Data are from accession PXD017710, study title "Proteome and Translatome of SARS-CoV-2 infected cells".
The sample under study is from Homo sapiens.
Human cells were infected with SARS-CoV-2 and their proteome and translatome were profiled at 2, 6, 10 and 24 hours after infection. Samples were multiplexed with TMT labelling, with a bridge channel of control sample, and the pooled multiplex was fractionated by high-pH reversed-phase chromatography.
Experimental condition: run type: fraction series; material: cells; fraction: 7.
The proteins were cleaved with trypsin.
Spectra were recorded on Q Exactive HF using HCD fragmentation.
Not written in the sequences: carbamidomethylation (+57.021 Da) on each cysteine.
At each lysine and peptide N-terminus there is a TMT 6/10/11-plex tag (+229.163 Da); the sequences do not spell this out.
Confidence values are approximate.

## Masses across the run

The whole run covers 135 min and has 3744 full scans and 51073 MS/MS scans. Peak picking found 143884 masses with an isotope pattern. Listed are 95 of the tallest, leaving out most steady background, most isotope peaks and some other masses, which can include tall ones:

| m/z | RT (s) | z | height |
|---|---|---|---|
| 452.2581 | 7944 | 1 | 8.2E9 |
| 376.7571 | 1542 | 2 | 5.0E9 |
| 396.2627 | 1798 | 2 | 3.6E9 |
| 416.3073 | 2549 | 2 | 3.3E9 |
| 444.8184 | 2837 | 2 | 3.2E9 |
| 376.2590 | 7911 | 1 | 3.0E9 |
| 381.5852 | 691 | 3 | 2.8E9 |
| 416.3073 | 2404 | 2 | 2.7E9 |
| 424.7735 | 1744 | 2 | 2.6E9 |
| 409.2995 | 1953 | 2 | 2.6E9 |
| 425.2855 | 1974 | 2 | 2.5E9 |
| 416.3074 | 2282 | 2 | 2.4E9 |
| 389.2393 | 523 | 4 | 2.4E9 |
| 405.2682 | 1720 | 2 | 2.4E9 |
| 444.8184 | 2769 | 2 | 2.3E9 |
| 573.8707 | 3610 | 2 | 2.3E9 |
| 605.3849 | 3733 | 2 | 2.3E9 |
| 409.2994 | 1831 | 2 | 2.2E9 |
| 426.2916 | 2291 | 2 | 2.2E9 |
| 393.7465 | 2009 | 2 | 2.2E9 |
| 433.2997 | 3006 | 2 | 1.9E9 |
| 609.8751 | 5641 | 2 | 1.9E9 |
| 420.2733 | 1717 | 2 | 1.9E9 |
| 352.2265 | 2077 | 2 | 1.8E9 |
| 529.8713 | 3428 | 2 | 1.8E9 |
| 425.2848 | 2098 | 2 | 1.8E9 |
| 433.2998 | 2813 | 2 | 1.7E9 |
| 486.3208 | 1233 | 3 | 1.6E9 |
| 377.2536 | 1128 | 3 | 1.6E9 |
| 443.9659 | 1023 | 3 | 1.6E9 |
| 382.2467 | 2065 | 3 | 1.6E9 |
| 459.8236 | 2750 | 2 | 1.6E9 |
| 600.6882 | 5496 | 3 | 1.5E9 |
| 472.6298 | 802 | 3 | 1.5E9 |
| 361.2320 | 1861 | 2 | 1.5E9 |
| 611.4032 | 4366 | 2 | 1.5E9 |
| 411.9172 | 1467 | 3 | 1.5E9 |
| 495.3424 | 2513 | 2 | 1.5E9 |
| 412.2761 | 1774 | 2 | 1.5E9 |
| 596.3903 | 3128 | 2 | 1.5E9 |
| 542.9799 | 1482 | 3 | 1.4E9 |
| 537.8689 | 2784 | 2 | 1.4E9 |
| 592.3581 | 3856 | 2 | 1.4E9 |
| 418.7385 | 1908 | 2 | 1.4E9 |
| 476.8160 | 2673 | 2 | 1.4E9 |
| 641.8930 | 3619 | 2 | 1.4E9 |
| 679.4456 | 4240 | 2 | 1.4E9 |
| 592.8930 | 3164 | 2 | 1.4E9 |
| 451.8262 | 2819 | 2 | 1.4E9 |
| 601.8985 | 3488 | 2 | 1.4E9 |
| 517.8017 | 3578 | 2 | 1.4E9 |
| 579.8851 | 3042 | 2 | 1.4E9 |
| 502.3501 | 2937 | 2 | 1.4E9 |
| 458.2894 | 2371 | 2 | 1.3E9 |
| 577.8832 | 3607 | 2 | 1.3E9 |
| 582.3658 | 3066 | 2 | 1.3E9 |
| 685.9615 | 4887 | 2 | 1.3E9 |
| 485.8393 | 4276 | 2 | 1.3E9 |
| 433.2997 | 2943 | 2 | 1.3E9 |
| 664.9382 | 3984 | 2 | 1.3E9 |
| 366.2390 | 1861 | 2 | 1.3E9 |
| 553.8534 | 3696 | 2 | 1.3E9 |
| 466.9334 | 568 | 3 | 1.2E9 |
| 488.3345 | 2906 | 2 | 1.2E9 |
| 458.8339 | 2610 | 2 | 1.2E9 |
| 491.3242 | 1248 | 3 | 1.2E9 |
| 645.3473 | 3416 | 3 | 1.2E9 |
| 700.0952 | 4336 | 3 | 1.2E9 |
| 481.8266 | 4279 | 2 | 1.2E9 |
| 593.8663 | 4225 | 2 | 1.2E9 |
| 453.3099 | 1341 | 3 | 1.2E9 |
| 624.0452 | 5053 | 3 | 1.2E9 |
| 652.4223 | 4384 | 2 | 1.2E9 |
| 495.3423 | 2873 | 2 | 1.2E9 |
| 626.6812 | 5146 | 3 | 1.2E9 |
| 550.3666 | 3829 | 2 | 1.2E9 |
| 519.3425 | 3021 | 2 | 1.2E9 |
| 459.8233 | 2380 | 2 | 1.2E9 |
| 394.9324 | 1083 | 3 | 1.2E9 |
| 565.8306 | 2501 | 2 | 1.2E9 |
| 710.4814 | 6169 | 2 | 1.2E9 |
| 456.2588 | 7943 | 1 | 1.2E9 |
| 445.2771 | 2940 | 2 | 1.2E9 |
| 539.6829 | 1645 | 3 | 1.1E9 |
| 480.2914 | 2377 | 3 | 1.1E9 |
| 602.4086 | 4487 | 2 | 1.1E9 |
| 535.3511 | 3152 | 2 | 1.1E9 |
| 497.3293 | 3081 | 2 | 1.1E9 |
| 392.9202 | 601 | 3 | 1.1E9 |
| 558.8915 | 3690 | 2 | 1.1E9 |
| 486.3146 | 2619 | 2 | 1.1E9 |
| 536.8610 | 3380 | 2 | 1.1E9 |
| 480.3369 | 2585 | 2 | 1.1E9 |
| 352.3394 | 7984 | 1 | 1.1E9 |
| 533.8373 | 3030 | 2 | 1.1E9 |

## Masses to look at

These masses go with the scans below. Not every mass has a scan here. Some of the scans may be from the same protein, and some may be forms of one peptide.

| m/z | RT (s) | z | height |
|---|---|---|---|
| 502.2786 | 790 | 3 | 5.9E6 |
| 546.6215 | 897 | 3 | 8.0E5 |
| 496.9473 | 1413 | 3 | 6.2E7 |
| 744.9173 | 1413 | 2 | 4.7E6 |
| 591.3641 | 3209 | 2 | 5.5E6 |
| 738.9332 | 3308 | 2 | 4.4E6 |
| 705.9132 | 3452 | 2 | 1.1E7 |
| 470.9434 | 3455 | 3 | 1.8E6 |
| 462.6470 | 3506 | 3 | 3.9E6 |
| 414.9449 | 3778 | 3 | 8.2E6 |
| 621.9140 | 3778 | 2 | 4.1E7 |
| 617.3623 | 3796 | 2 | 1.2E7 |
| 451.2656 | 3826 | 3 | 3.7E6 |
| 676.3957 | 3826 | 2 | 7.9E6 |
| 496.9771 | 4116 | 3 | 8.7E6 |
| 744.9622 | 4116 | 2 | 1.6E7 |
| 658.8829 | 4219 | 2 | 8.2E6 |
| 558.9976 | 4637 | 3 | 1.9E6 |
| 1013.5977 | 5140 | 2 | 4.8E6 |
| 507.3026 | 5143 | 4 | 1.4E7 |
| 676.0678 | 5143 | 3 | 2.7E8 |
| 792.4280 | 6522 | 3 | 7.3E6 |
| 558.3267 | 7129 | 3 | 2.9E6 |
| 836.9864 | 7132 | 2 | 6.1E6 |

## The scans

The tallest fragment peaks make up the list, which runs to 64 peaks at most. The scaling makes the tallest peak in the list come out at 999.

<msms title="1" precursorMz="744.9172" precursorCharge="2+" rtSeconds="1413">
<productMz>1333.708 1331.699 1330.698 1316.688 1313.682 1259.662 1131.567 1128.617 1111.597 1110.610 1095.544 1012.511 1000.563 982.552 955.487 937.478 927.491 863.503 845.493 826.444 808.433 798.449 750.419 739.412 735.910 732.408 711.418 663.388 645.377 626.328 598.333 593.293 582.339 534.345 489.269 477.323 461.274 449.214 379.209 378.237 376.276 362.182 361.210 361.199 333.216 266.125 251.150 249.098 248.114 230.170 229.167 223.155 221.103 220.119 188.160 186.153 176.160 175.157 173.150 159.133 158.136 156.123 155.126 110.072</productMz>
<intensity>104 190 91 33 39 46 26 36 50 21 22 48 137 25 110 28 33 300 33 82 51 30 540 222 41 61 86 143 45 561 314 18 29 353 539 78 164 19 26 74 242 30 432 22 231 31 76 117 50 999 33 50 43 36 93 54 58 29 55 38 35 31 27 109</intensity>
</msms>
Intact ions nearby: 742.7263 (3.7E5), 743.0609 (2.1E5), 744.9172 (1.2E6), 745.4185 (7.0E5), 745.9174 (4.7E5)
Proposed peptides:
1) MQHLSEGTK (99%)
From: Acyl-CoA-binding domain-containing protein 5 (ACBD5, Q5T8D3)
Matched peaks: 230.17 (cleaved tag), 626.33 (b3), 750.42 (y5), 489.27 (b2), 361.21 (b1), 534.35 (y3), 598.33 (a3), 863.50 (y6), 376.28 (y1), 333.22 (a1), 739.41 (b4), 461.27 (a2), 663.39 (y4), 1000.56 (y7), 955.49 (b6), 110.07 (imm H), 711.42 (a4), 826.44 (b5), 477.32 (y2), 251.15 (HL internal), 732.41 (y5-H2O), 808.43 (b5-H2O), 223.16 (HL-CO internal), 1111.60 (y8-NH3), 1012.51 (b7), 645.38 (y4-H2O), 735.91 (precursor-H2O²⁺), 1128.62 (y8), 845.49 (y6-H2O), 927.49 (a6), 266.13 (QH internal), 798.45 (a5), 937.48 (b6-H2O), 379.21 (QHL internal), 982.55 (y7-H2O), 1095.54 (b8-H2O), 1110.61 (y8-H2O)

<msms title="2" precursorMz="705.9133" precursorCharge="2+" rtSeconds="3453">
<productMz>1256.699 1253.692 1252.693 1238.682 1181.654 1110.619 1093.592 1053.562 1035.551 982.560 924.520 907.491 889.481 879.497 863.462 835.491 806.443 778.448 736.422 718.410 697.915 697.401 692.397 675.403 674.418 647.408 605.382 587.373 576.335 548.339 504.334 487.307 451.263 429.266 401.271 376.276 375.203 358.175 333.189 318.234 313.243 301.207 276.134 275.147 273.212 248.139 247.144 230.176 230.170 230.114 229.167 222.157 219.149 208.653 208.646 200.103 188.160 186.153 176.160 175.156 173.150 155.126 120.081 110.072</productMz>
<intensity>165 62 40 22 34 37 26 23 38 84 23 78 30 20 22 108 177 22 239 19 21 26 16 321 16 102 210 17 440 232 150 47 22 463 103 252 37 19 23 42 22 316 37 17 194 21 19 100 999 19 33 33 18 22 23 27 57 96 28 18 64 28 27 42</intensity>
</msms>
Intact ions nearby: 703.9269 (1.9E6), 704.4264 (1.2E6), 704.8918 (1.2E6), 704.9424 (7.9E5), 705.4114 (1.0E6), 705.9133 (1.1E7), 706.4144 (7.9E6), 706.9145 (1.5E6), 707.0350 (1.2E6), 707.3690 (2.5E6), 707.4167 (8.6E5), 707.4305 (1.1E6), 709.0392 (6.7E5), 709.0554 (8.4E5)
Proposed peptides:
1) AQFVMTQK (99%)
From: Telomere length regulation protein TEL2 homolog (TELO2, Q9Y4R8)
Matched peaks: 230.17 (cleaved tag), 429.27 (b2), 576.34 (b3), 675.40 (b4), 301.21 (b1), 376.28 (y1), 736.42 (y4), 548.34 (a3), 605.38 (y3), 273.21 (a1), 806.44 (b5), 504.33 (y2), 835.49 (y5), 401.27 (a2), 647.41 (a4), 982.56 (y6), 907.49 (b6), 487.31 (y2-NH3), 1035.55 (b7), 1110.62 (y7), 276.13 (QF internal), 375.20 (QFV internal), 889.48 (b6-H2O), 120.08 (imm F), 1093.59 (y7-NH3), 697.40 (precursor-NH3²⁺), 778.45 (a5), 248.14 (QF-CO internal), 879.50 (a6), 718.41 (y4-H2O), 230.11 (TQ internal), 247.14 (FV internal), 219.15 (FV-CO internal), 587.37 (y3-H2O)

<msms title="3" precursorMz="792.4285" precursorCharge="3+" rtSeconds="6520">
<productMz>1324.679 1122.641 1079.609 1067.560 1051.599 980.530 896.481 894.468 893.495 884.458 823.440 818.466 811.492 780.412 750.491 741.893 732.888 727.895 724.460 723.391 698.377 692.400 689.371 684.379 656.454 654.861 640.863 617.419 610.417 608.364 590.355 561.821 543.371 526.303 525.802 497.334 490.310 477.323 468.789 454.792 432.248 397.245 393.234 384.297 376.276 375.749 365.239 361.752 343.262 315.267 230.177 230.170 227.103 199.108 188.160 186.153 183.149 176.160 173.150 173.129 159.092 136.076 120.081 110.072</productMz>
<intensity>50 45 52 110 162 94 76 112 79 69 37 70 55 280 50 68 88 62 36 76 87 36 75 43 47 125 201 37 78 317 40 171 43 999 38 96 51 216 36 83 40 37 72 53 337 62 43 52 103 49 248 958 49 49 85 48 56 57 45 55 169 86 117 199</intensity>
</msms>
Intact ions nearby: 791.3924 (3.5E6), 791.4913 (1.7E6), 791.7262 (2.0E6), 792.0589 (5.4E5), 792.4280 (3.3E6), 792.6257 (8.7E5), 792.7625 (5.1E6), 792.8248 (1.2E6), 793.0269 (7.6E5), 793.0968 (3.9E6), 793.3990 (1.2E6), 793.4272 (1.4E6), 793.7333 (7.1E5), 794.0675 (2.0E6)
Proposed peptides:
1) YKWDAWSSLGDMTK (99%)
From: Acyl-CoA-binding domain-containing protein 5 (ACBD5, Q5T8D3)
Matched peaks: 526.30 (b4²⁺), 230.17 (cleaved tag), 376.28 (y1), 608.36 (y3), 780.41 (y5), 477.32 (y2), 561.82 (b5²⁺), 159.09 (imm W), 1051.60 (b4), 654.86 (b6²⁺), 1067.56 (y8), 980.53 (y7), 732.89 (b8-H2O²⁺), 698.38 (b7²⁺), 136.08 (imm Y), 893.50 (y6), 723.39 (y4), 689.37 (b7-H2O²⁺), 393.23 (b1), 884.46 (b11²⁺), 741.89 (b8²⁺), 375.75 (b2²⁺), 750.49 (b2), 1324.68 (y10), 1122.64 (b5), 365.24 (a1), 590.36 (y3-H2O), 468.79 (b3²⁺)

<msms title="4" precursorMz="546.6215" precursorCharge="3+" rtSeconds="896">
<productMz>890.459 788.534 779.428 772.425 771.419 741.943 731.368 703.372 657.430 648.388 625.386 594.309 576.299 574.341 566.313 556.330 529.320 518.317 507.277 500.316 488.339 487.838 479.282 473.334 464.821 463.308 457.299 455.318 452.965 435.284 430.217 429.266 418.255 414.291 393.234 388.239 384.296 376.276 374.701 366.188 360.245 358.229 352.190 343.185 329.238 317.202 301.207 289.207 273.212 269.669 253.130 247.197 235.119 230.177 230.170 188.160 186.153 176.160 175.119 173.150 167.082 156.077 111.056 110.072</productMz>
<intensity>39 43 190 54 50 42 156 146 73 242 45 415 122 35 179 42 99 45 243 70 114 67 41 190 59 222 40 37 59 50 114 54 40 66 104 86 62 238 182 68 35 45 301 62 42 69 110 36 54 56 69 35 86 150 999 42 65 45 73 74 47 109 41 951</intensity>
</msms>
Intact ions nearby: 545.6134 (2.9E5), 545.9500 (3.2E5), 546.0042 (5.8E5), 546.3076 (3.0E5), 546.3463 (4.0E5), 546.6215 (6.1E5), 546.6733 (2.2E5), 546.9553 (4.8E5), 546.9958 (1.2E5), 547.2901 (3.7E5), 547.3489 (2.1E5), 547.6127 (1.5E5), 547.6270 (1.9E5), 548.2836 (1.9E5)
Proposed peptides:
1) YNSHQMGQSK (99%)
From: F-box only protein 38 (FBXO38, Q6PIJ6)
Matched peaks: 230.17 (cleaved tag), 110.07 (imm H), 594.31 (b3), 507.28 (b2), 648.39 (y4), 376.28 (y1), 463.31 (y2), 779.43 (y5), 566.31 (a3), 731.37 (b4), 703.37 (a4), 576.30 (b3-H2O), 430.22 (b5²⁺), 393.23 (b1), 366.19 (b4²⁺), 479.28 (a2), 890.46 (y6-NH3), 574.34 (y3-NH3)

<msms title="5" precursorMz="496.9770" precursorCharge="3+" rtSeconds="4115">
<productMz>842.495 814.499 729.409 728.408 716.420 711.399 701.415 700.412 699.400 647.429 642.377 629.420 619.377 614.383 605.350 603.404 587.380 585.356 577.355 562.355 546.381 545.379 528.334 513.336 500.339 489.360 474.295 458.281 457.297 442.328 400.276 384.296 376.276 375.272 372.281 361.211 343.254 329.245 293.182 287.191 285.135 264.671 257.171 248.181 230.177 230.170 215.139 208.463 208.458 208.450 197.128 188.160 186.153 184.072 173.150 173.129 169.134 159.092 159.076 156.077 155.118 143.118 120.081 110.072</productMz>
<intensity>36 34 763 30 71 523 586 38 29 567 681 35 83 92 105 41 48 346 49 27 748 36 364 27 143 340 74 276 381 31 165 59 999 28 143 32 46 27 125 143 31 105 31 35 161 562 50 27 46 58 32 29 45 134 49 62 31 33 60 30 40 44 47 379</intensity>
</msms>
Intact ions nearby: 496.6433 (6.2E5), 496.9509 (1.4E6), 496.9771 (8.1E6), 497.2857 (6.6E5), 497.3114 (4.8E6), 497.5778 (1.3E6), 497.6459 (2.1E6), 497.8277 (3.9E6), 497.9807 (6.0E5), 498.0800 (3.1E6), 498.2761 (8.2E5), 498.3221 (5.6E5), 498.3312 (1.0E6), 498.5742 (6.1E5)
Proposed peptides:
1) GIGAGGSITGLK (99%)
From: DNA damage-binding protein 2 (DDB2, Q92466)
Matched peaks: 376.28 (y1), 729.41 (b7), 546.38 (y3), 642.38 (b6), 701.42 (a7), 647.43 (y4), 230.17 (cleaved tag), 711.40 (b7-H2O), 457.30 (b3), 528.33 (b4), 585.36 (b5), 489.36 (y2), 400.28 (b2), 287.19 (b1), 500.34 (a4), 372.28 (a2), 614.38 (a6), 159.08 (TG internal), 215.14 (IT internal), 842.50 (b8), 629.42 (y4-H2O), 814.50 (a8), 197.13 (IT-H2O internal)

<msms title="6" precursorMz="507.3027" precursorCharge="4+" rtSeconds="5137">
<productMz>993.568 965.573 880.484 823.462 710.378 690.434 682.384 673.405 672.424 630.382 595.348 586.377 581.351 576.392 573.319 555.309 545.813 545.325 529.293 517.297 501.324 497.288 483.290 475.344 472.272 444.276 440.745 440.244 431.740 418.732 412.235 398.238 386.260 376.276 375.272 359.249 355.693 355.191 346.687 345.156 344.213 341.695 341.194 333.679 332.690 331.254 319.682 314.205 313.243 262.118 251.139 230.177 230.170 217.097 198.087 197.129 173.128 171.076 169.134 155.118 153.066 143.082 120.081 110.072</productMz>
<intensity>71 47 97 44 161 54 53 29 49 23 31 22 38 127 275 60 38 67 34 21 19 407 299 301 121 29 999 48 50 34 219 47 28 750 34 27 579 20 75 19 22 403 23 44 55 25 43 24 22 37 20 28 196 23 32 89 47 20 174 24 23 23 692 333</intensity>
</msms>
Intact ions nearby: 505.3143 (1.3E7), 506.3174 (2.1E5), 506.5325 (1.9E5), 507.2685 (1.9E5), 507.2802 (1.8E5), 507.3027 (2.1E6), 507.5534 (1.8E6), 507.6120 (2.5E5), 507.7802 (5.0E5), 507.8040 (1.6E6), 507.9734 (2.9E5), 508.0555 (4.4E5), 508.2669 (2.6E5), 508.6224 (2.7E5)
Proposed peptides:
1) GGQTHLGLPVFNTVK (99%)
From: Succinate--CoA ligase [ADP/GDP-forming] subunit alpha, mitochondrial (SUCLG1, P53597)
Matched peaks: 440.75 (b7²⁺), 376.28 (y1), 120.08 (imm F), 355.69 (b5²⁺), 497.29 (b8²⁺), 110.07 (imm H), 475.34 (y2), 573.32 (b4), 412.24 (b6²⁺), 230.17 (cleaved tag), 169.13 (PV-CO internal), 710.38 (b5), 576.39 (y3), 472.27 (b3), 880.48 (b7), 197.13 (PV internal), 346.69 (b5-H2O²⁺), 993.57 (b8), 545.33 (a4), 555.31 (b4-H2O), 690.43 (y4), 682.38 (a5), 431.74 (b7-H2O²⁺), 672.42 (y4-H2O), 965.57 (a8), 823.46 (b6), 545.81 (b9²⁺), 262.12 (FN internal), 595.35 (b10²⁺), 673.41 (y4-NH3), 444.28 (a3), 359.25 (y1-NH3), 344.21 (b2)

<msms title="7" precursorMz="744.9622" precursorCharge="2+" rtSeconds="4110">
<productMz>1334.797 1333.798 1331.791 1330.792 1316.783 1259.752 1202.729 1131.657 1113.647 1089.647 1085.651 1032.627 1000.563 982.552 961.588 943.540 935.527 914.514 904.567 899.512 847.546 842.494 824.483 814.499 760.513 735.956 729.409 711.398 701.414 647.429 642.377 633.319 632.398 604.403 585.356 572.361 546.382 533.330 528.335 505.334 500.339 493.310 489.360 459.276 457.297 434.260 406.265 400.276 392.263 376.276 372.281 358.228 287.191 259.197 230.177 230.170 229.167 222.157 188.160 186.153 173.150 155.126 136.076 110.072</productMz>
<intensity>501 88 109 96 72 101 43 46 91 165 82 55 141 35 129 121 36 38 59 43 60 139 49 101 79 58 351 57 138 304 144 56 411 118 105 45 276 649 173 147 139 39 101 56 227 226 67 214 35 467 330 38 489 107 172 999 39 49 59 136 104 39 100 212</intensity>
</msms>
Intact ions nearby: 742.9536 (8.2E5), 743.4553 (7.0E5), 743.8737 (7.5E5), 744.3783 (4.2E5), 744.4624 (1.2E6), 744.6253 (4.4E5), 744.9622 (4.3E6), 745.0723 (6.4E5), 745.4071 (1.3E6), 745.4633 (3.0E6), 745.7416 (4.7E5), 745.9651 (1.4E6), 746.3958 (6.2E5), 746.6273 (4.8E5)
The same neutral mass as scan 5, at another charge and at about the same time. The peaks in common include that scan's b5, b6, b7, b8, y1, y2, y3 and y4.
Proposed peptides:
1) GIGAGGSITGLK (99%)
From: DNA damage-binding protein 2 (DDB2, Q92466)
Matched peaks: 230.17 (cleaved tag), 287.19 (b1), 376.28 (y1), 729.41 (b7), 372.28 (a2), 647.43 (y4), 546.38 (y3), 457.30 (b3), 400.28 (b2), 528.34 (b4), 1089.65 (y10), 642.38 (b6), 1000.56 (b10), 500.34 (a4), 842.49 (b8), 701.41 (a7), 961.59 (y8), 943.54 (b9), 259.20 (a1), 585.36 (b5), 814.50 (a8), 489.36 (y2), 1113.65 (b11), 1085.65 (a11), 760.51 (y5), 847.55 (y6), 904.57 (y7), 735.96 (precursor-H2O²⁺), 711.40 (b7-H2O), 1032.63 (y9), 824.48 (b8-H2O), 1202.73 (y11), 982.55 (b10-H2O)

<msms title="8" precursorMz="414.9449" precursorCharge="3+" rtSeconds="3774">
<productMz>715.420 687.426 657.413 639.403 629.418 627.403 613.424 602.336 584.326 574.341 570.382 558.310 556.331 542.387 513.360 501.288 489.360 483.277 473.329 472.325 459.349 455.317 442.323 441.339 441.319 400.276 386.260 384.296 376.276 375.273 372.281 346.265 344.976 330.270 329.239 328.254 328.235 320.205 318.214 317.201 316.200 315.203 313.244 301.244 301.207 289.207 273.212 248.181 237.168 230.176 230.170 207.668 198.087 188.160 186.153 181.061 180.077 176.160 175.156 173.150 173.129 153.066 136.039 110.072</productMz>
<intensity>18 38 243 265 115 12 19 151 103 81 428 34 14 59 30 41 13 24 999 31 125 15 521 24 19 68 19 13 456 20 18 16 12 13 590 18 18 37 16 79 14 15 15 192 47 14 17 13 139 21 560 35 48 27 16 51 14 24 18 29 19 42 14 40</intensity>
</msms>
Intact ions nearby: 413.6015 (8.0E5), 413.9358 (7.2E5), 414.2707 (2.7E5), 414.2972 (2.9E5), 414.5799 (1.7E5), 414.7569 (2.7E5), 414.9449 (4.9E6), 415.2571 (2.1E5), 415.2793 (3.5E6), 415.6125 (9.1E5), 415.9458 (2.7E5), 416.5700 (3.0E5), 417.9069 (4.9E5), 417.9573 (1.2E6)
Proposed peptides:
1) VIQSLPK (99%)
From: Acyl-CoA-binding domain-containing protein 5 (ACBD5, Q5T8D3)
Matched peaks: 473.33 (y2), 329.24 (b1), 230.17 (cleaved tag), 442.32 (b2), 376.28 (y1), 570.38 (b3), 639.40 (b4-H2O), 657.41 (b4), 301.24 (a1), 237.17 (y2²⁺), 629.42 (a4), 542.39 (a3), 455.32 (y2-H2O)

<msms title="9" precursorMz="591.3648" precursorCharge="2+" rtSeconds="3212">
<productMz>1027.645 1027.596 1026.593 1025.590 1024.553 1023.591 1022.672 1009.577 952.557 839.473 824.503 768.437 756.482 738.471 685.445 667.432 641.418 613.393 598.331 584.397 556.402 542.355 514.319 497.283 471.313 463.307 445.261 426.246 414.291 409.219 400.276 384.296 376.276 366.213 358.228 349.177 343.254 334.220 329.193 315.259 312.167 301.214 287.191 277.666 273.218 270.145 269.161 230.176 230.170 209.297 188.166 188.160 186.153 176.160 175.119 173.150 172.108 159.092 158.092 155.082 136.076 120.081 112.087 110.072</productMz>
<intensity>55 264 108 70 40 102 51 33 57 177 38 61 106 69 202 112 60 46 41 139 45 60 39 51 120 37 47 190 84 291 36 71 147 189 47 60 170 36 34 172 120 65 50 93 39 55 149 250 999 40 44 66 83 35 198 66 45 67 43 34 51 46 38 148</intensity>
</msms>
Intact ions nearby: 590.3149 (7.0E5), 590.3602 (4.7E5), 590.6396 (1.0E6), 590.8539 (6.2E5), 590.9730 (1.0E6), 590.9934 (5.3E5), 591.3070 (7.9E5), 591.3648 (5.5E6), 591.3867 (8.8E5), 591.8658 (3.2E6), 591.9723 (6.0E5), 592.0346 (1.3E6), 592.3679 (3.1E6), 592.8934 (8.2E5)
Proposed peptides:
1) IAGLTAPPGR (99%)
From: Succinate--CoA ligase [ADP/GDP-forming] subunit alpha, mitochondrial (SUCLG1, P53597)
Matched peaks: 230.17 (cleaved tag), 409.22 (y4-NH3), 685.45 (b5), 175.12 (y1), 426.25 (y4), 839.47 (y9), 315.26 (a1), 343.25 (b1), 584.40 (b4), 471.31 (b3), 312.17 (y3-NH3), 667.43 (b5-H2O), 756.48 (b6), 414.29 (b2), 738.47 (b6-H2O), 768.44 (y8), 270.15 (TAP internal), 497.28 (y5), 556.40 (a4), 158.09 (y1-NH3), 598.33 (y6), 112.09 (imm R-NH3), 329.19 (y3)

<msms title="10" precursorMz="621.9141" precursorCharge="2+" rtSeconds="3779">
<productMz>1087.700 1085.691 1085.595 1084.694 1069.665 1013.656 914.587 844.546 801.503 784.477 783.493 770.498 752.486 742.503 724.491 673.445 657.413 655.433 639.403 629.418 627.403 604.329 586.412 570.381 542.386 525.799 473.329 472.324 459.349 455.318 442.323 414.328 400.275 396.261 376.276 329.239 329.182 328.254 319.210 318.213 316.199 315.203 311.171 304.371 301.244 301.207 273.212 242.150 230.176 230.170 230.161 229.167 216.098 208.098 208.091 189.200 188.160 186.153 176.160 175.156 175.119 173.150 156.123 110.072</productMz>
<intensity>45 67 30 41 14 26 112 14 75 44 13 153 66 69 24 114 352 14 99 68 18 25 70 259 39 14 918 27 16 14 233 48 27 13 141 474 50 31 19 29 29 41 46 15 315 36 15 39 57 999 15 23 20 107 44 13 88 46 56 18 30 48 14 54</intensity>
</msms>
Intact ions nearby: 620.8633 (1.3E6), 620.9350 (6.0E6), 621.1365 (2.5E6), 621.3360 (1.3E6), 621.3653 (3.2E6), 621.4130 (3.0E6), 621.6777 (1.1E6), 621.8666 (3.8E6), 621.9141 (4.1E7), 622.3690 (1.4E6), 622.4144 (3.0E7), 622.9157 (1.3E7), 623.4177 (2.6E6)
Same neutral mass as scan 8, at another charge and at about the same time. The peaks in common include scan 8's b1, b2, b3, b4, y1 and y2.
Proposed peptides:
1) VIQSLPK (99%)
From: Acyl-CoA-binding domain-containing protein 5 (ACBD5, Q5T8D3)
Matched peaks: 230.17 (cleaved tag), 473.33 (y2), 329.24 (b1), 657.41 (b4), 301.24 (a1), 570.38 (b3), 442.32 (b2), 770.50 (b5), 376.28 (y1), 673.45 (y4), 914.59 (y6), 639.40 (b4-H2O), 801.50 (y5), 586.41 (y3), 742.50 (a5), 629.42 (a4), 752.49 (b5-H2O), 329.18 (IQS internal), 414.33 (a2), 311.17 (IQS-H2O internal), 784.48 (y5-NH3), 242.15 (IQ internal), 542.39 (a3), 216.10 (QS internal), 655.43 (y4-H2O), 455.32 (y2-H2O), 783.49 (y5-H2O)

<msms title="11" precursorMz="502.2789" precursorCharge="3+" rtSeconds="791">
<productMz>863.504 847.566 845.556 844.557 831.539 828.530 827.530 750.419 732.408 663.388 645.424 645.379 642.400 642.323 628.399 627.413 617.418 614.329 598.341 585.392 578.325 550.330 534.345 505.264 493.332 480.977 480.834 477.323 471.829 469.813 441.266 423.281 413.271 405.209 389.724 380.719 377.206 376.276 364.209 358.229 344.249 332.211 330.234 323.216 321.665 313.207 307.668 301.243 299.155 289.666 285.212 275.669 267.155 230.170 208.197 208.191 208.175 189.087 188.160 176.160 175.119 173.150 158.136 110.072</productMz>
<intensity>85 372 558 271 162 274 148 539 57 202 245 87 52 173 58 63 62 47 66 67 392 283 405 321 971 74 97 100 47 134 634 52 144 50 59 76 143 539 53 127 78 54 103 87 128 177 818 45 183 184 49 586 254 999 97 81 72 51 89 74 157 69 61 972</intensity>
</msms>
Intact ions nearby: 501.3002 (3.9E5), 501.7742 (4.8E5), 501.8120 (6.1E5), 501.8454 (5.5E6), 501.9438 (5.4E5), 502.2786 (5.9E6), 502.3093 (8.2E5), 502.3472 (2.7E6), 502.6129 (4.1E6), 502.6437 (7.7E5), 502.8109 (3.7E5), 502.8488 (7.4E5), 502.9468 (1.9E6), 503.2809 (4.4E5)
Compared with scan 1, this peptide measures about 16.00 Da heavier. Shared peaks include scan 1's y1, y2, y3, y4, y5 and y6. Shifted by that mass: scan 1's b1 to 377.21, b2 to 505.26, b3 to 642.32.
Proposed peptides:
1) M[Oxidation]QHLSEGTK (99%)
From: Acyl-CoA-binding domain-containing protein 5 (ACBD5, Q5T8D3)
Matched peaks: 230.17 (cleaved tag), 110.07 (imm H), 441.27 (b2-CH4SO), 750.42 (y5), 376.28 (y1), 534.35 (y3), 578.33 (b3-CH4SO), 505.26 (b2), 663.39 (y4), 642.32 (b3), 377.21 (b1), 321.67 (b3²⁺), 477.32 (y2), 645.38 (y4-H2O), 863.50 (y6), 732.41 (y5-H2O), 614.33 (a3)

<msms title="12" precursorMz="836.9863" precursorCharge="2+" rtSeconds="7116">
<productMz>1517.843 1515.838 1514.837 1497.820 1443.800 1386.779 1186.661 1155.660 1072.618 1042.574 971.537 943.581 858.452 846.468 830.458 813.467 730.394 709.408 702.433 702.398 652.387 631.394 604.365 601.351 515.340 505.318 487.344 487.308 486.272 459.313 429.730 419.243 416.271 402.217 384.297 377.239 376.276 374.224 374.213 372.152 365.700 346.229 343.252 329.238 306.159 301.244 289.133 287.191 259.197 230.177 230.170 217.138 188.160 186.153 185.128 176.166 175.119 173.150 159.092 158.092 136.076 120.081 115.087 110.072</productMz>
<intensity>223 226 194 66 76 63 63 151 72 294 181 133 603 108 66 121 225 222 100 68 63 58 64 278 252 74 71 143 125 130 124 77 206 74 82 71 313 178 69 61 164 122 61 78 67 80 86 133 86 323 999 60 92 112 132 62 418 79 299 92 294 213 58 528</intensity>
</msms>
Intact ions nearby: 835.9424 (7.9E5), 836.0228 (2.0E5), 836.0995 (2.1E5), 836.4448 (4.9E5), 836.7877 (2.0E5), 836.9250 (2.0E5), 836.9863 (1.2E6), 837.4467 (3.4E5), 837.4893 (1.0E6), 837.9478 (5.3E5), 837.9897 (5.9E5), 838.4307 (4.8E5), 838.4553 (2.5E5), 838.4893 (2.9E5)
Proposed peptides:
1) GSLNEQIALVLMR (99%)
From: Acyl-CoA-binding domain-containing protein 5 (ACBD5, Q5T8D3)
Matched peaks: 230.17 (cleaved tag), 858.45 (b6), 175.12 (y1), 1042.57 (b8), 601.35 (b4), 730.39 (b5), 971.54 (b7), 374.22 (b2), 1155.66 (b9), 487.31 (b3), 943.58 (y8), 287.19 (b1), 459.31 (a3), 346.23 (a2), 702.43 (y6), 158.09 (y1-NH3), 289.13 (y2-NH3), 259.20 (a1), 419.24 (y3), 402.22 (y3-NH3), 1072.62 (y9), 702.40 (a5), 306.16 (y2), 830.46 (a6), 1186.66 (y10), 1386.78 (y12), 372.15 (NEQ internal), 631.39 (y5)

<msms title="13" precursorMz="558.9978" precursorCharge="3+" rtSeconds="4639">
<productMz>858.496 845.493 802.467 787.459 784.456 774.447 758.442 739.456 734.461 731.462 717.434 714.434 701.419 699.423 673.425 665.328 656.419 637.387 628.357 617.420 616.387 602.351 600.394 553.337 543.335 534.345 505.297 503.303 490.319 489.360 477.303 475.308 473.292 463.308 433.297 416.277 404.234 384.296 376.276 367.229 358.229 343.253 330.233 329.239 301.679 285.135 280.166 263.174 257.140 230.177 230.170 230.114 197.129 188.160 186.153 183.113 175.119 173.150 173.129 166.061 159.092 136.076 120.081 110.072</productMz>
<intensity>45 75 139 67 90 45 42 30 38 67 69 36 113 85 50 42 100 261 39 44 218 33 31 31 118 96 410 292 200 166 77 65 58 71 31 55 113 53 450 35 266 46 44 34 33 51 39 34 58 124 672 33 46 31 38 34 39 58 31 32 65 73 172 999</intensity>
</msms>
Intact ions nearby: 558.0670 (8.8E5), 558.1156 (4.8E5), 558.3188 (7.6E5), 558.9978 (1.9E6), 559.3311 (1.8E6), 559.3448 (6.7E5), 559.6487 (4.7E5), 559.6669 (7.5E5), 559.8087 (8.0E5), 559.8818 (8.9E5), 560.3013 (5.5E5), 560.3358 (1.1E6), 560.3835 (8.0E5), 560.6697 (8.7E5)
Proposed peptides:
1) QFPVTVHFNK (99%)
From: Probable ATP-dependent RNA helicase DHX37 (DHX37, Q8IY37)
Matched peaks: 110.07 (imm H), 230.17 (cleaved tag), 376.28 (y1), 505.30 (b2), 358.23 (b1), 637.39 (y3), 490.32 (y2), 120.08 (imm F), 802.47 (b5), 701.42 (b4), 784.46 (b5-H2O), 477.30 (a2), 473.29 (y2-NH3), 257.14 (HF-CO internal), 285.14 (HF internal), 673.43 (a4), 197.13 (PV internal), 774.45 (y4), 330.23 (a1), 602.35 (b3)

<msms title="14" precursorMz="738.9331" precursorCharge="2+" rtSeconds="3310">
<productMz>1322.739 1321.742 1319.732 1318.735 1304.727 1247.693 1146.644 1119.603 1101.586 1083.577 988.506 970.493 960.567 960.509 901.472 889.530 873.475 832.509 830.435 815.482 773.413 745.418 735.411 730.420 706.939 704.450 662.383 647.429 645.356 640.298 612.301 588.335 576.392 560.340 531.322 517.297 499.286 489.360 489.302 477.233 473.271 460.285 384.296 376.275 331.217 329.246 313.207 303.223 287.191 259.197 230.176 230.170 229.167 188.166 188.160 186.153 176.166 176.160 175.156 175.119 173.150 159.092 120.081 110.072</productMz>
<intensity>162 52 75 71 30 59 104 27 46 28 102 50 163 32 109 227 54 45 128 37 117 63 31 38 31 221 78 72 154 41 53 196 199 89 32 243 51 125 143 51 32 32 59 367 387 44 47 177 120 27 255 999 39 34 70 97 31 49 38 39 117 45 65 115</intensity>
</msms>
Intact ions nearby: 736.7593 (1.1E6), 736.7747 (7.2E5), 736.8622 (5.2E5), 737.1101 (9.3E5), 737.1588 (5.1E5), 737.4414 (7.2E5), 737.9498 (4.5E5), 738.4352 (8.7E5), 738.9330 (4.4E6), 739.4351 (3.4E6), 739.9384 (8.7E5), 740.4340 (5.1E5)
Proposed peptides:
1) TWAGQGASLK (99%)
From: Probable ATP-dependent RNA helicase DHX37 (DHX37, Q8IY37)
Matched peaks: 230.17 (cleaved tag), 331.22 (b1), 376.28 (y1), 517.30 (b2), 889.53 (y7), 704.45 (y5), 576.39 (y3), 588.34 (b3), 303.22 (a1), 960.57 (y8), 645.36 (b4), 489.30 (a2), 830.44 (b6), 489.36 (y2), 773.41 (b5), 901.47 (b7), 1146.64 (y9), 988.51 (b8), 560.34 (a3), 647.43 (y4), 745.42 (a5), 873.48 (a7), 499.29 (b2-H2O), 970.49 (b8-H2O), 1101.59 (b9), 832.51 (y6), 159.09 (imm W), 730.42 (precursor-NH3²⁺), 815.48 (y6-NH3), 960.51 (a8), 1083.58 (b9-H2O)

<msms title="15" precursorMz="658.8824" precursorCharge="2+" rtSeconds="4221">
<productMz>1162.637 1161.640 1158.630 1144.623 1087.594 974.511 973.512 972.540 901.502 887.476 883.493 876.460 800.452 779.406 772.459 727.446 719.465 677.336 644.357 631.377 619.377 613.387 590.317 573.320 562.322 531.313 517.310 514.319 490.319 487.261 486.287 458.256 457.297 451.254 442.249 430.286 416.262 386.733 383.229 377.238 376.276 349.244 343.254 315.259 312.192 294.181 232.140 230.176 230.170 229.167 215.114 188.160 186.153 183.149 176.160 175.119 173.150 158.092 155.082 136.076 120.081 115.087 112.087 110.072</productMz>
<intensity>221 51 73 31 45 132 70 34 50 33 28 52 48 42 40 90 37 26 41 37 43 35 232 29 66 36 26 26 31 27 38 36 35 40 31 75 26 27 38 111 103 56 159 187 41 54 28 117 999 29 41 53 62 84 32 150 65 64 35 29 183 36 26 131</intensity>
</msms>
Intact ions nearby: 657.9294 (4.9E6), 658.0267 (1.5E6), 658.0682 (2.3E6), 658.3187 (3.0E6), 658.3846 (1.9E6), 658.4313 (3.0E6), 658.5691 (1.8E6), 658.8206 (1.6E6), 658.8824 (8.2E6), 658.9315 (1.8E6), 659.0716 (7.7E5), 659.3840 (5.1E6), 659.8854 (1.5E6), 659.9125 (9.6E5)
Proposed peptides:
1) LSCPITALGR (99%)
From: Probable ATP-dependent RNA helicase DHX37 (DHX37, Q8IY37)
Matched peaks: 230.17 (cleaved tag), 590.32 (b3), 315.26 (a1), 343.25 (b1), 175.12 (y1), 974.51 (y9), 727.45 (y7), 430.29 (b2), 562.32 (a3), 158.09 (y1-NH3), 294.18 (PIT-H2O internal), 901.50 (b6), 800.45 (b5), 312.19 (PIT internal), 215.11 (y2-NH3), 772.46 (a5), 383.23 (PITA internal), 972.54 (b7), 887.48 (y8), 232.14 (y2), 883.49 (b6-H2O), 112.09 (imm R-NH3), 416.26 (y4), 517.31 (y5)

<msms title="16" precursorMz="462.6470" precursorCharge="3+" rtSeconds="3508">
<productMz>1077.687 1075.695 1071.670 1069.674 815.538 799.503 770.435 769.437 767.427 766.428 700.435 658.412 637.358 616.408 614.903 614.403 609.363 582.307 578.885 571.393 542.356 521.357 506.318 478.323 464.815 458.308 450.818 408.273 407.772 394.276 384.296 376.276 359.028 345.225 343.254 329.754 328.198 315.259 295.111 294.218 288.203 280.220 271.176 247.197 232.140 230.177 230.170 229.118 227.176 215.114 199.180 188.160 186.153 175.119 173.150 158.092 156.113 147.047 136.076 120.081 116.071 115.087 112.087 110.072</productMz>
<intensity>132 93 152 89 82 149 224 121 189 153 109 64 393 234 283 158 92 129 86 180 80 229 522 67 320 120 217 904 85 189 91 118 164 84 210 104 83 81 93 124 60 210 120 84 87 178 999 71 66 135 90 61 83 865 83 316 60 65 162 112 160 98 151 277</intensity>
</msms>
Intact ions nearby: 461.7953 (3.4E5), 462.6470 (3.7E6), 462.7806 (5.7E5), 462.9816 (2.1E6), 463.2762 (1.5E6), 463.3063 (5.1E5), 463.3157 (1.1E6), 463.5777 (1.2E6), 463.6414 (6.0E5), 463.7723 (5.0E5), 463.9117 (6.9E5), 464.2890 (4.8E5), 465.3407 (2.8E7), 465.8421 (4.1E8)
Proposed peptides:
1) KVEIIIGR (99%)
From: Mucosa-associated lymphoid tissue lymphoma translocation protein 1 (MALT1, Q9UDY8)
Matched peaks: 230.17 (cleaved tag), 408.27 (b3²⁺), 175.12 (y1), 464.82 (b4²⁺), 158.09 (y1-NH3), 521.36 (b5²⁺), 571.39 (y5), 112.09 (imm R-NH3), 799.50 (y7), 215.11 (y2-NH3), 294.22 (b1²⁺), 458.31 (y4), 700.44 (y6), 232.14 (y2), 345.23 (y3), 328.20 (y3-NH3), 815.54 (b3)

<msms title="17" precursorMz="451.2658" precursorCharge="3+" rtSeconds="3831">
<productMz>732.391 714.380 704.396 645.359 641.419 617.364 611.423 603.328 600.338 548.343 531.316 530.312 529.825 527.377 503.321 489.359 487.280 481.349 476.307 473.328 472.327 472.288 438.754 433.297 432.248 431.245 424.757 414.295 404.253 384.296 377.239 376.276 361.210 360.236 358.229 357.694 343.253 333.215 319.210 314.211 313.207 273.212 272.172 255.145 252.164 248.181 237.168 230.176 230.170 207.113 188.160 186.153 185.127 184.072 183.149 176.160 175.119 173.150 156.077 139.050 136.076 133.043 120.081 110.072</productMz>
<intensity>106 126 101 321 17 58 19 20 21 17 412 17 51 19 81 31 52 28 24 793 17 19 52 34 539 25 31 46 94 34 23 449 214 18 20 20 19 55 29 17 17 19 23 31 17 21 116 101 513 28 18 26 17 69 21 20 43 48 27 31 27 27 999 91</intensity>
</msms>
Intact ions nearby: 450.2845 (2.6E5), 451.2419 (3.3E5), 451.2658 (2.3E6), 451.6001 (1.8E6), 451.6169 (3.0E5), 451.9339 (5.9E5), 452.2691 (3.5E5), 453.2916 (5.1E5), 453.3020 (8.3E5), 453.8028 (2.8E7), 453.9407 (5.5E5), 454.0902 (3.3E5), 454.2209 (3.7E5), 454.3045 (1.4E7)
Proposed peptides:
1) MAVNSFPK (99%)
From: WW domain-containing adapter protein with coiled-coil (WAC, Q9BTA9)
Matched peaks: 120.08 (imm F), 473.33 (y2), 432.25 (b2), 230.17 (cleaved tag), 376.28 (y1), 531.32 (b3), 645.36 (b4), 361.21 (b1), 714.38 (b5-H2O), 237.17 (y2²⁺), 732.39 (b5), 704.40 (a5), 404.25 (a2), 503.32 (a3), 617.36 (a4), 333.22 (a1)

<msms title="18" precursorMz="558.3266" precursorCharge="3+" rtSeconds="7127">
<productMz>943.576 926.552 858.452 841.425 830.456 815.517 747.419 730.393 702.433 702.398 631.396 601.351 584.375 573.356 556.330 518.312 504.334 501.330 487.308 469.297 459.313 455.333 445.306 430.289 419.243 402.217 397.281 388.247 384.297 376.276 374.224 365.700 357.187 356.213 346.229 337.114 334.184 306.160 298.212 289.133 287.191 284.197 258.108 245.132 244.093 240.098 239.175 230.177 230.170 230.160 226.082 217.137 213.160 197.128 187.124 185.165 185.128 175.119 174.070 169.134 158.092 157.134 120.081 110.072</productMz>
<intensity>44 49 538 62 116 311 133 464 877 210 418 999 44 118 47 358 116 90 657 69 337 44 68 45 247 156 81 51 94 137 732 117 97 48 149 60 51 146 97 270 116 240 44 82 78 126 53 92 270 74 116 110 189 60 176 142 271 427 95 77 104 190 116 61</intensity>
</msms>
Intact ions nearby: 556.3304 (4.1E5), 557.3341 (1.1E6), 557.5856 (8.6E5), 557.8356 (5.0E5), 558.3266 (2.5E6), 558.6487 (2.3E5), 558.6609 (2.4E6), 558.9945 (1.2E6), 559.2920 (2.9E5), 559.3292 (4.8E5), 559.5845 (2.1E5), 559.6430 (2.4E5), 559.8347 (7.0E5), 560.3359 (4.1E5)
The same neutral mass as scan 12, at another charge and at about the same time. Shared peaks include that scan's b5, b6, y1, y2, y3, y5, y6 and y8.
Proposed peptides:
1) GSLNEQIALVLMR (99%)
From: Acyl-CoA-binding domain-containing protein 5 (ACBD5, Q5T8D3)
Matched peaks: 601.35 (b4), 702.43 (y6), 374.22 (b2), 487.31 (b3), 858.45 (b6), 730.39 (b5), 175.12 (y1), 631.40 (y5), 518.31 (y4), 459.31 (a3), 815.52 (y7), 185.13 (IA internal), 230.17 (cleaved tag), 289.13 (y2-NH3), 419.24 (y3), 284.20 (ALV internal), 702.40 (a5), 157.13 (IA-CO internal), 213.16 (LV internal), 402.22 (y3-NH3), 346.23 (a2), 306.16 (y2), 185.17 (LV-CO internal), 240.10 (EQ-H2O internal), 573.36 (a4), 226.08 (NE-H2O internal), 287.19 (b1), 830.46 (a6), 217.14 (LM-CO internal), 158.09 (y1-NH3), 298.21 (IAL internal), 245.13 (LM internal), 397.28 (IALV internal), 244.09 (NE internal), 469.30 (b3-H2O), 841.43 (b6-NH3), 926.55 (y8-NH3), 356.21 (b2-H2O), 943.58 (y8), 258.11 (EQ internal)

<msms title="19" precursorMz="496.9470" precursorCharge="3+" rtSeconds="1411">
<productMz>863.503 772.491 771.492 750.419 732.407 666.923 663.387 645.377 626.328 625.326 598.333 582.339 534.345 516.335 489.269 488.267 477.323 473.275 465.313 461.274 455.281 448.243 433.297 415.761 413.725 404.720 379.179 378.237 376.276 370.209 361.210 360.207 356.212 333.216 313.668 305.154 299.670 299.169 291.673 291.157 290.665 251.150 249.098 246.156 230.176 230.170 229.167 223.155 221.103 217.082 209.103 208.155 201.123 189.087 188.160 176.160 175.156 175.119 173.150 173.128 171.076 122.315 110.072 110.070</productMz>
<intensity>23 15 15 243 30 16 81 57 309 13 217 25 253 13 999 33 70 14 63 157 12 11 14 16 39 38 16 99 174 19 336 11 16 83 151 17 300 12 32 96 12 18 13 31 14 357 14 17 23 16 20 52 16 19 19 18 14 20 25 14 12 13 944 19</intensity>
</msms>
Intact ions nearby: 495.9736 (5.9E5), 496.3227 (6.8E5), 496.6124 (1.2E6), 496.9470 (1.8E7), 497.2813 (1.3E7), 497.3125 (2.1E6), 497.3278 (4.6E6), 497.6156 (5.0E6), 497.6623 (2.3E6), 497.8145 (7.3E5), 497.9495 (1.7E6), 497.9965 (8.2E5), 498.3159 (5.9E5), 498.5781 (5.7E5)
The same neutral mass as scan 1, in a different charge state and at about the same time. Recurring here: that scan's b2, b3, y1, y2, y3, y4, y5 and y6.
Proposed peptides:
1) MQHLSEGTK (99%)
From: Acyl-CoA-binding domain-containing protein 5 (ACBD5, Q5T8D3)
Matched peaks: 489.27 (b2), 110.07 (imm H), 230.17 (cleaved tag), 361.21 (b1), 626.33 (b3), 534.35 (y3), 750.42 (y5), 598.33 (a3), 376.28 (y1), 461.27 (a2), 313.67 (b3²⁺), 333.22 (a1), 663.39 (y4), 477.32 (y2), 645.38 (y4-H2O), 413.73 (b5²⁺), 404.72 (b5-H2O²⁺), 732.41 (y5-H2O), 863.50 (y6), 189.09 (SE-CO internal), 370.21 (b4²⁺), 251.15 (HL internal), 223.16 (HL-CO internal), 305.15 (b3-NH3²⁺), 217.08 (SE internal), 201.12 (LS internal), 173.13 (LS-CO internal), 516.34 (y3-H2O)

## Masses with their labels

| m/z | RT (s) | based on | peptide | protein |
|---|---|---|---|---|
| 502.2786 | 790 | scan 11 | M[Oxidation]QHLSEGTK | ACBD5 |
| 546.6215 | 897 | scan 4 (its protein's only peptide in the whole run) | YNSHQMGQSK | FBXO38 (rests on one peptide) |
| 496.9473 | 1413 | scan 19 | MQHLSEGTK | ACBD5 |
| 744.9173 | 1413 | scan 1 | MQHLSEGTK | ACBD5 |
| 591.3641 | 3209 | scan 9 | IAGLTAPPGR | SUCLG1 |
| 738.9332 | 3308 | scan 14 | TWAGQGASLK | DHX37 |
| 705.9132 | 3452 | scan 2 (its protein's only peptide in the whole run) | AQFVMTQK | TELO2 (rests on one peptide) |
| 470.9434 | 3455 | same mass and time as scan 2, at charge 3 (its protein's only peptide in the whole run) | AQFVMTQK | TELO2 (rests on one peptide) |
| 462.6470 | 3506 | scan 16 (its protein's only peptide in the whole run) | KVEIIIGR | MALT1 (rests on one peptide) |
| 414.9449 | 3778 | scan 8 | VIQSLPK | ACBD5 |
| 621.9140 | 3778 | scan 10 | VIQSLPK | ACBD5 |
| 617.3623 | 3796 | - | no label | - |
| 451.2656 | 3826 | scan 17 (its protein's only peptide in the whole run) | MAVNSFPK | WAC (rests on one peptide) |
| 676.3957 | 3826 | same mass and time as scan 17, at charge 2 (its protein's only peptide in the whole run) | MAVNSFPK | WAC (rests on one peptide) |
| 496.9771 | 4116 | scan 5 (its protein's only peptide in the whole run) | GIGAGGSITGLK | DDB2 (rests on one peptide) |
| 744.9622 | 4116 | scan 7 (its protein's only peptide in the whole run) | GIGAGGSITGLK | DDB2 (rests on one peptide) |
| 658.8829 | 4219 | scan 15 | LSCPITALGR | DHX37 |
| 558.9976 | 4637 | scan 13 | QFPVTVHFNK | DHX37 |
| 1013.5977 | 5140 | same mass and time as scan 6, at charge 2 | GGQTHLGLPVFNTVK | SUCLG1 |
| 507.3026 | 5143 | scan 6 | GGQTHLGLPVFNTVK | SUCLG1 |
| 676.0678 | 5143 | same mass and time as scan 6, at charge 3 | GGQTHLGLPVFNTVK | SUCLG1 |
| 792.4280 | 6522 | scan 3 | YKWDAWSSLGDMTK | ACBD5 |
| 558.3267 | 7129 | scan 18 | GSLNEQIALVLMR | ACBD5 |
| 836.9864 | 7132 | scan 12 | GSLNEQIALVLMR | ACBD5 |

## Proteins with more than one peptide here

- Scans 1, 3, 8, 10, 11, 12, 18 and 19: 4 peptides of Acyl-CoA-binding domain-containing protein 5 (ACBD5, Q5T8D3). These scans cover residues 51-57, 97-110, 414-422 and 443-455 of its 534 residues.
- Scans 6 and 9: 2 peptides of Succinate--CoA ligase [ADP/GDP-forming] subunit alpha, mitochondrial (SUCLG1, P53597). These scans cover residues 91-105 and 286-295 of its 346 residues.
- Scans 13, 14 and 15: 3 peptides of Probable ATP-dependent RNA helicase DHX37 (DHX37, Q8IY37). These scans cover residues 436-445, 764-773 and 842-851 of its 1157 residues.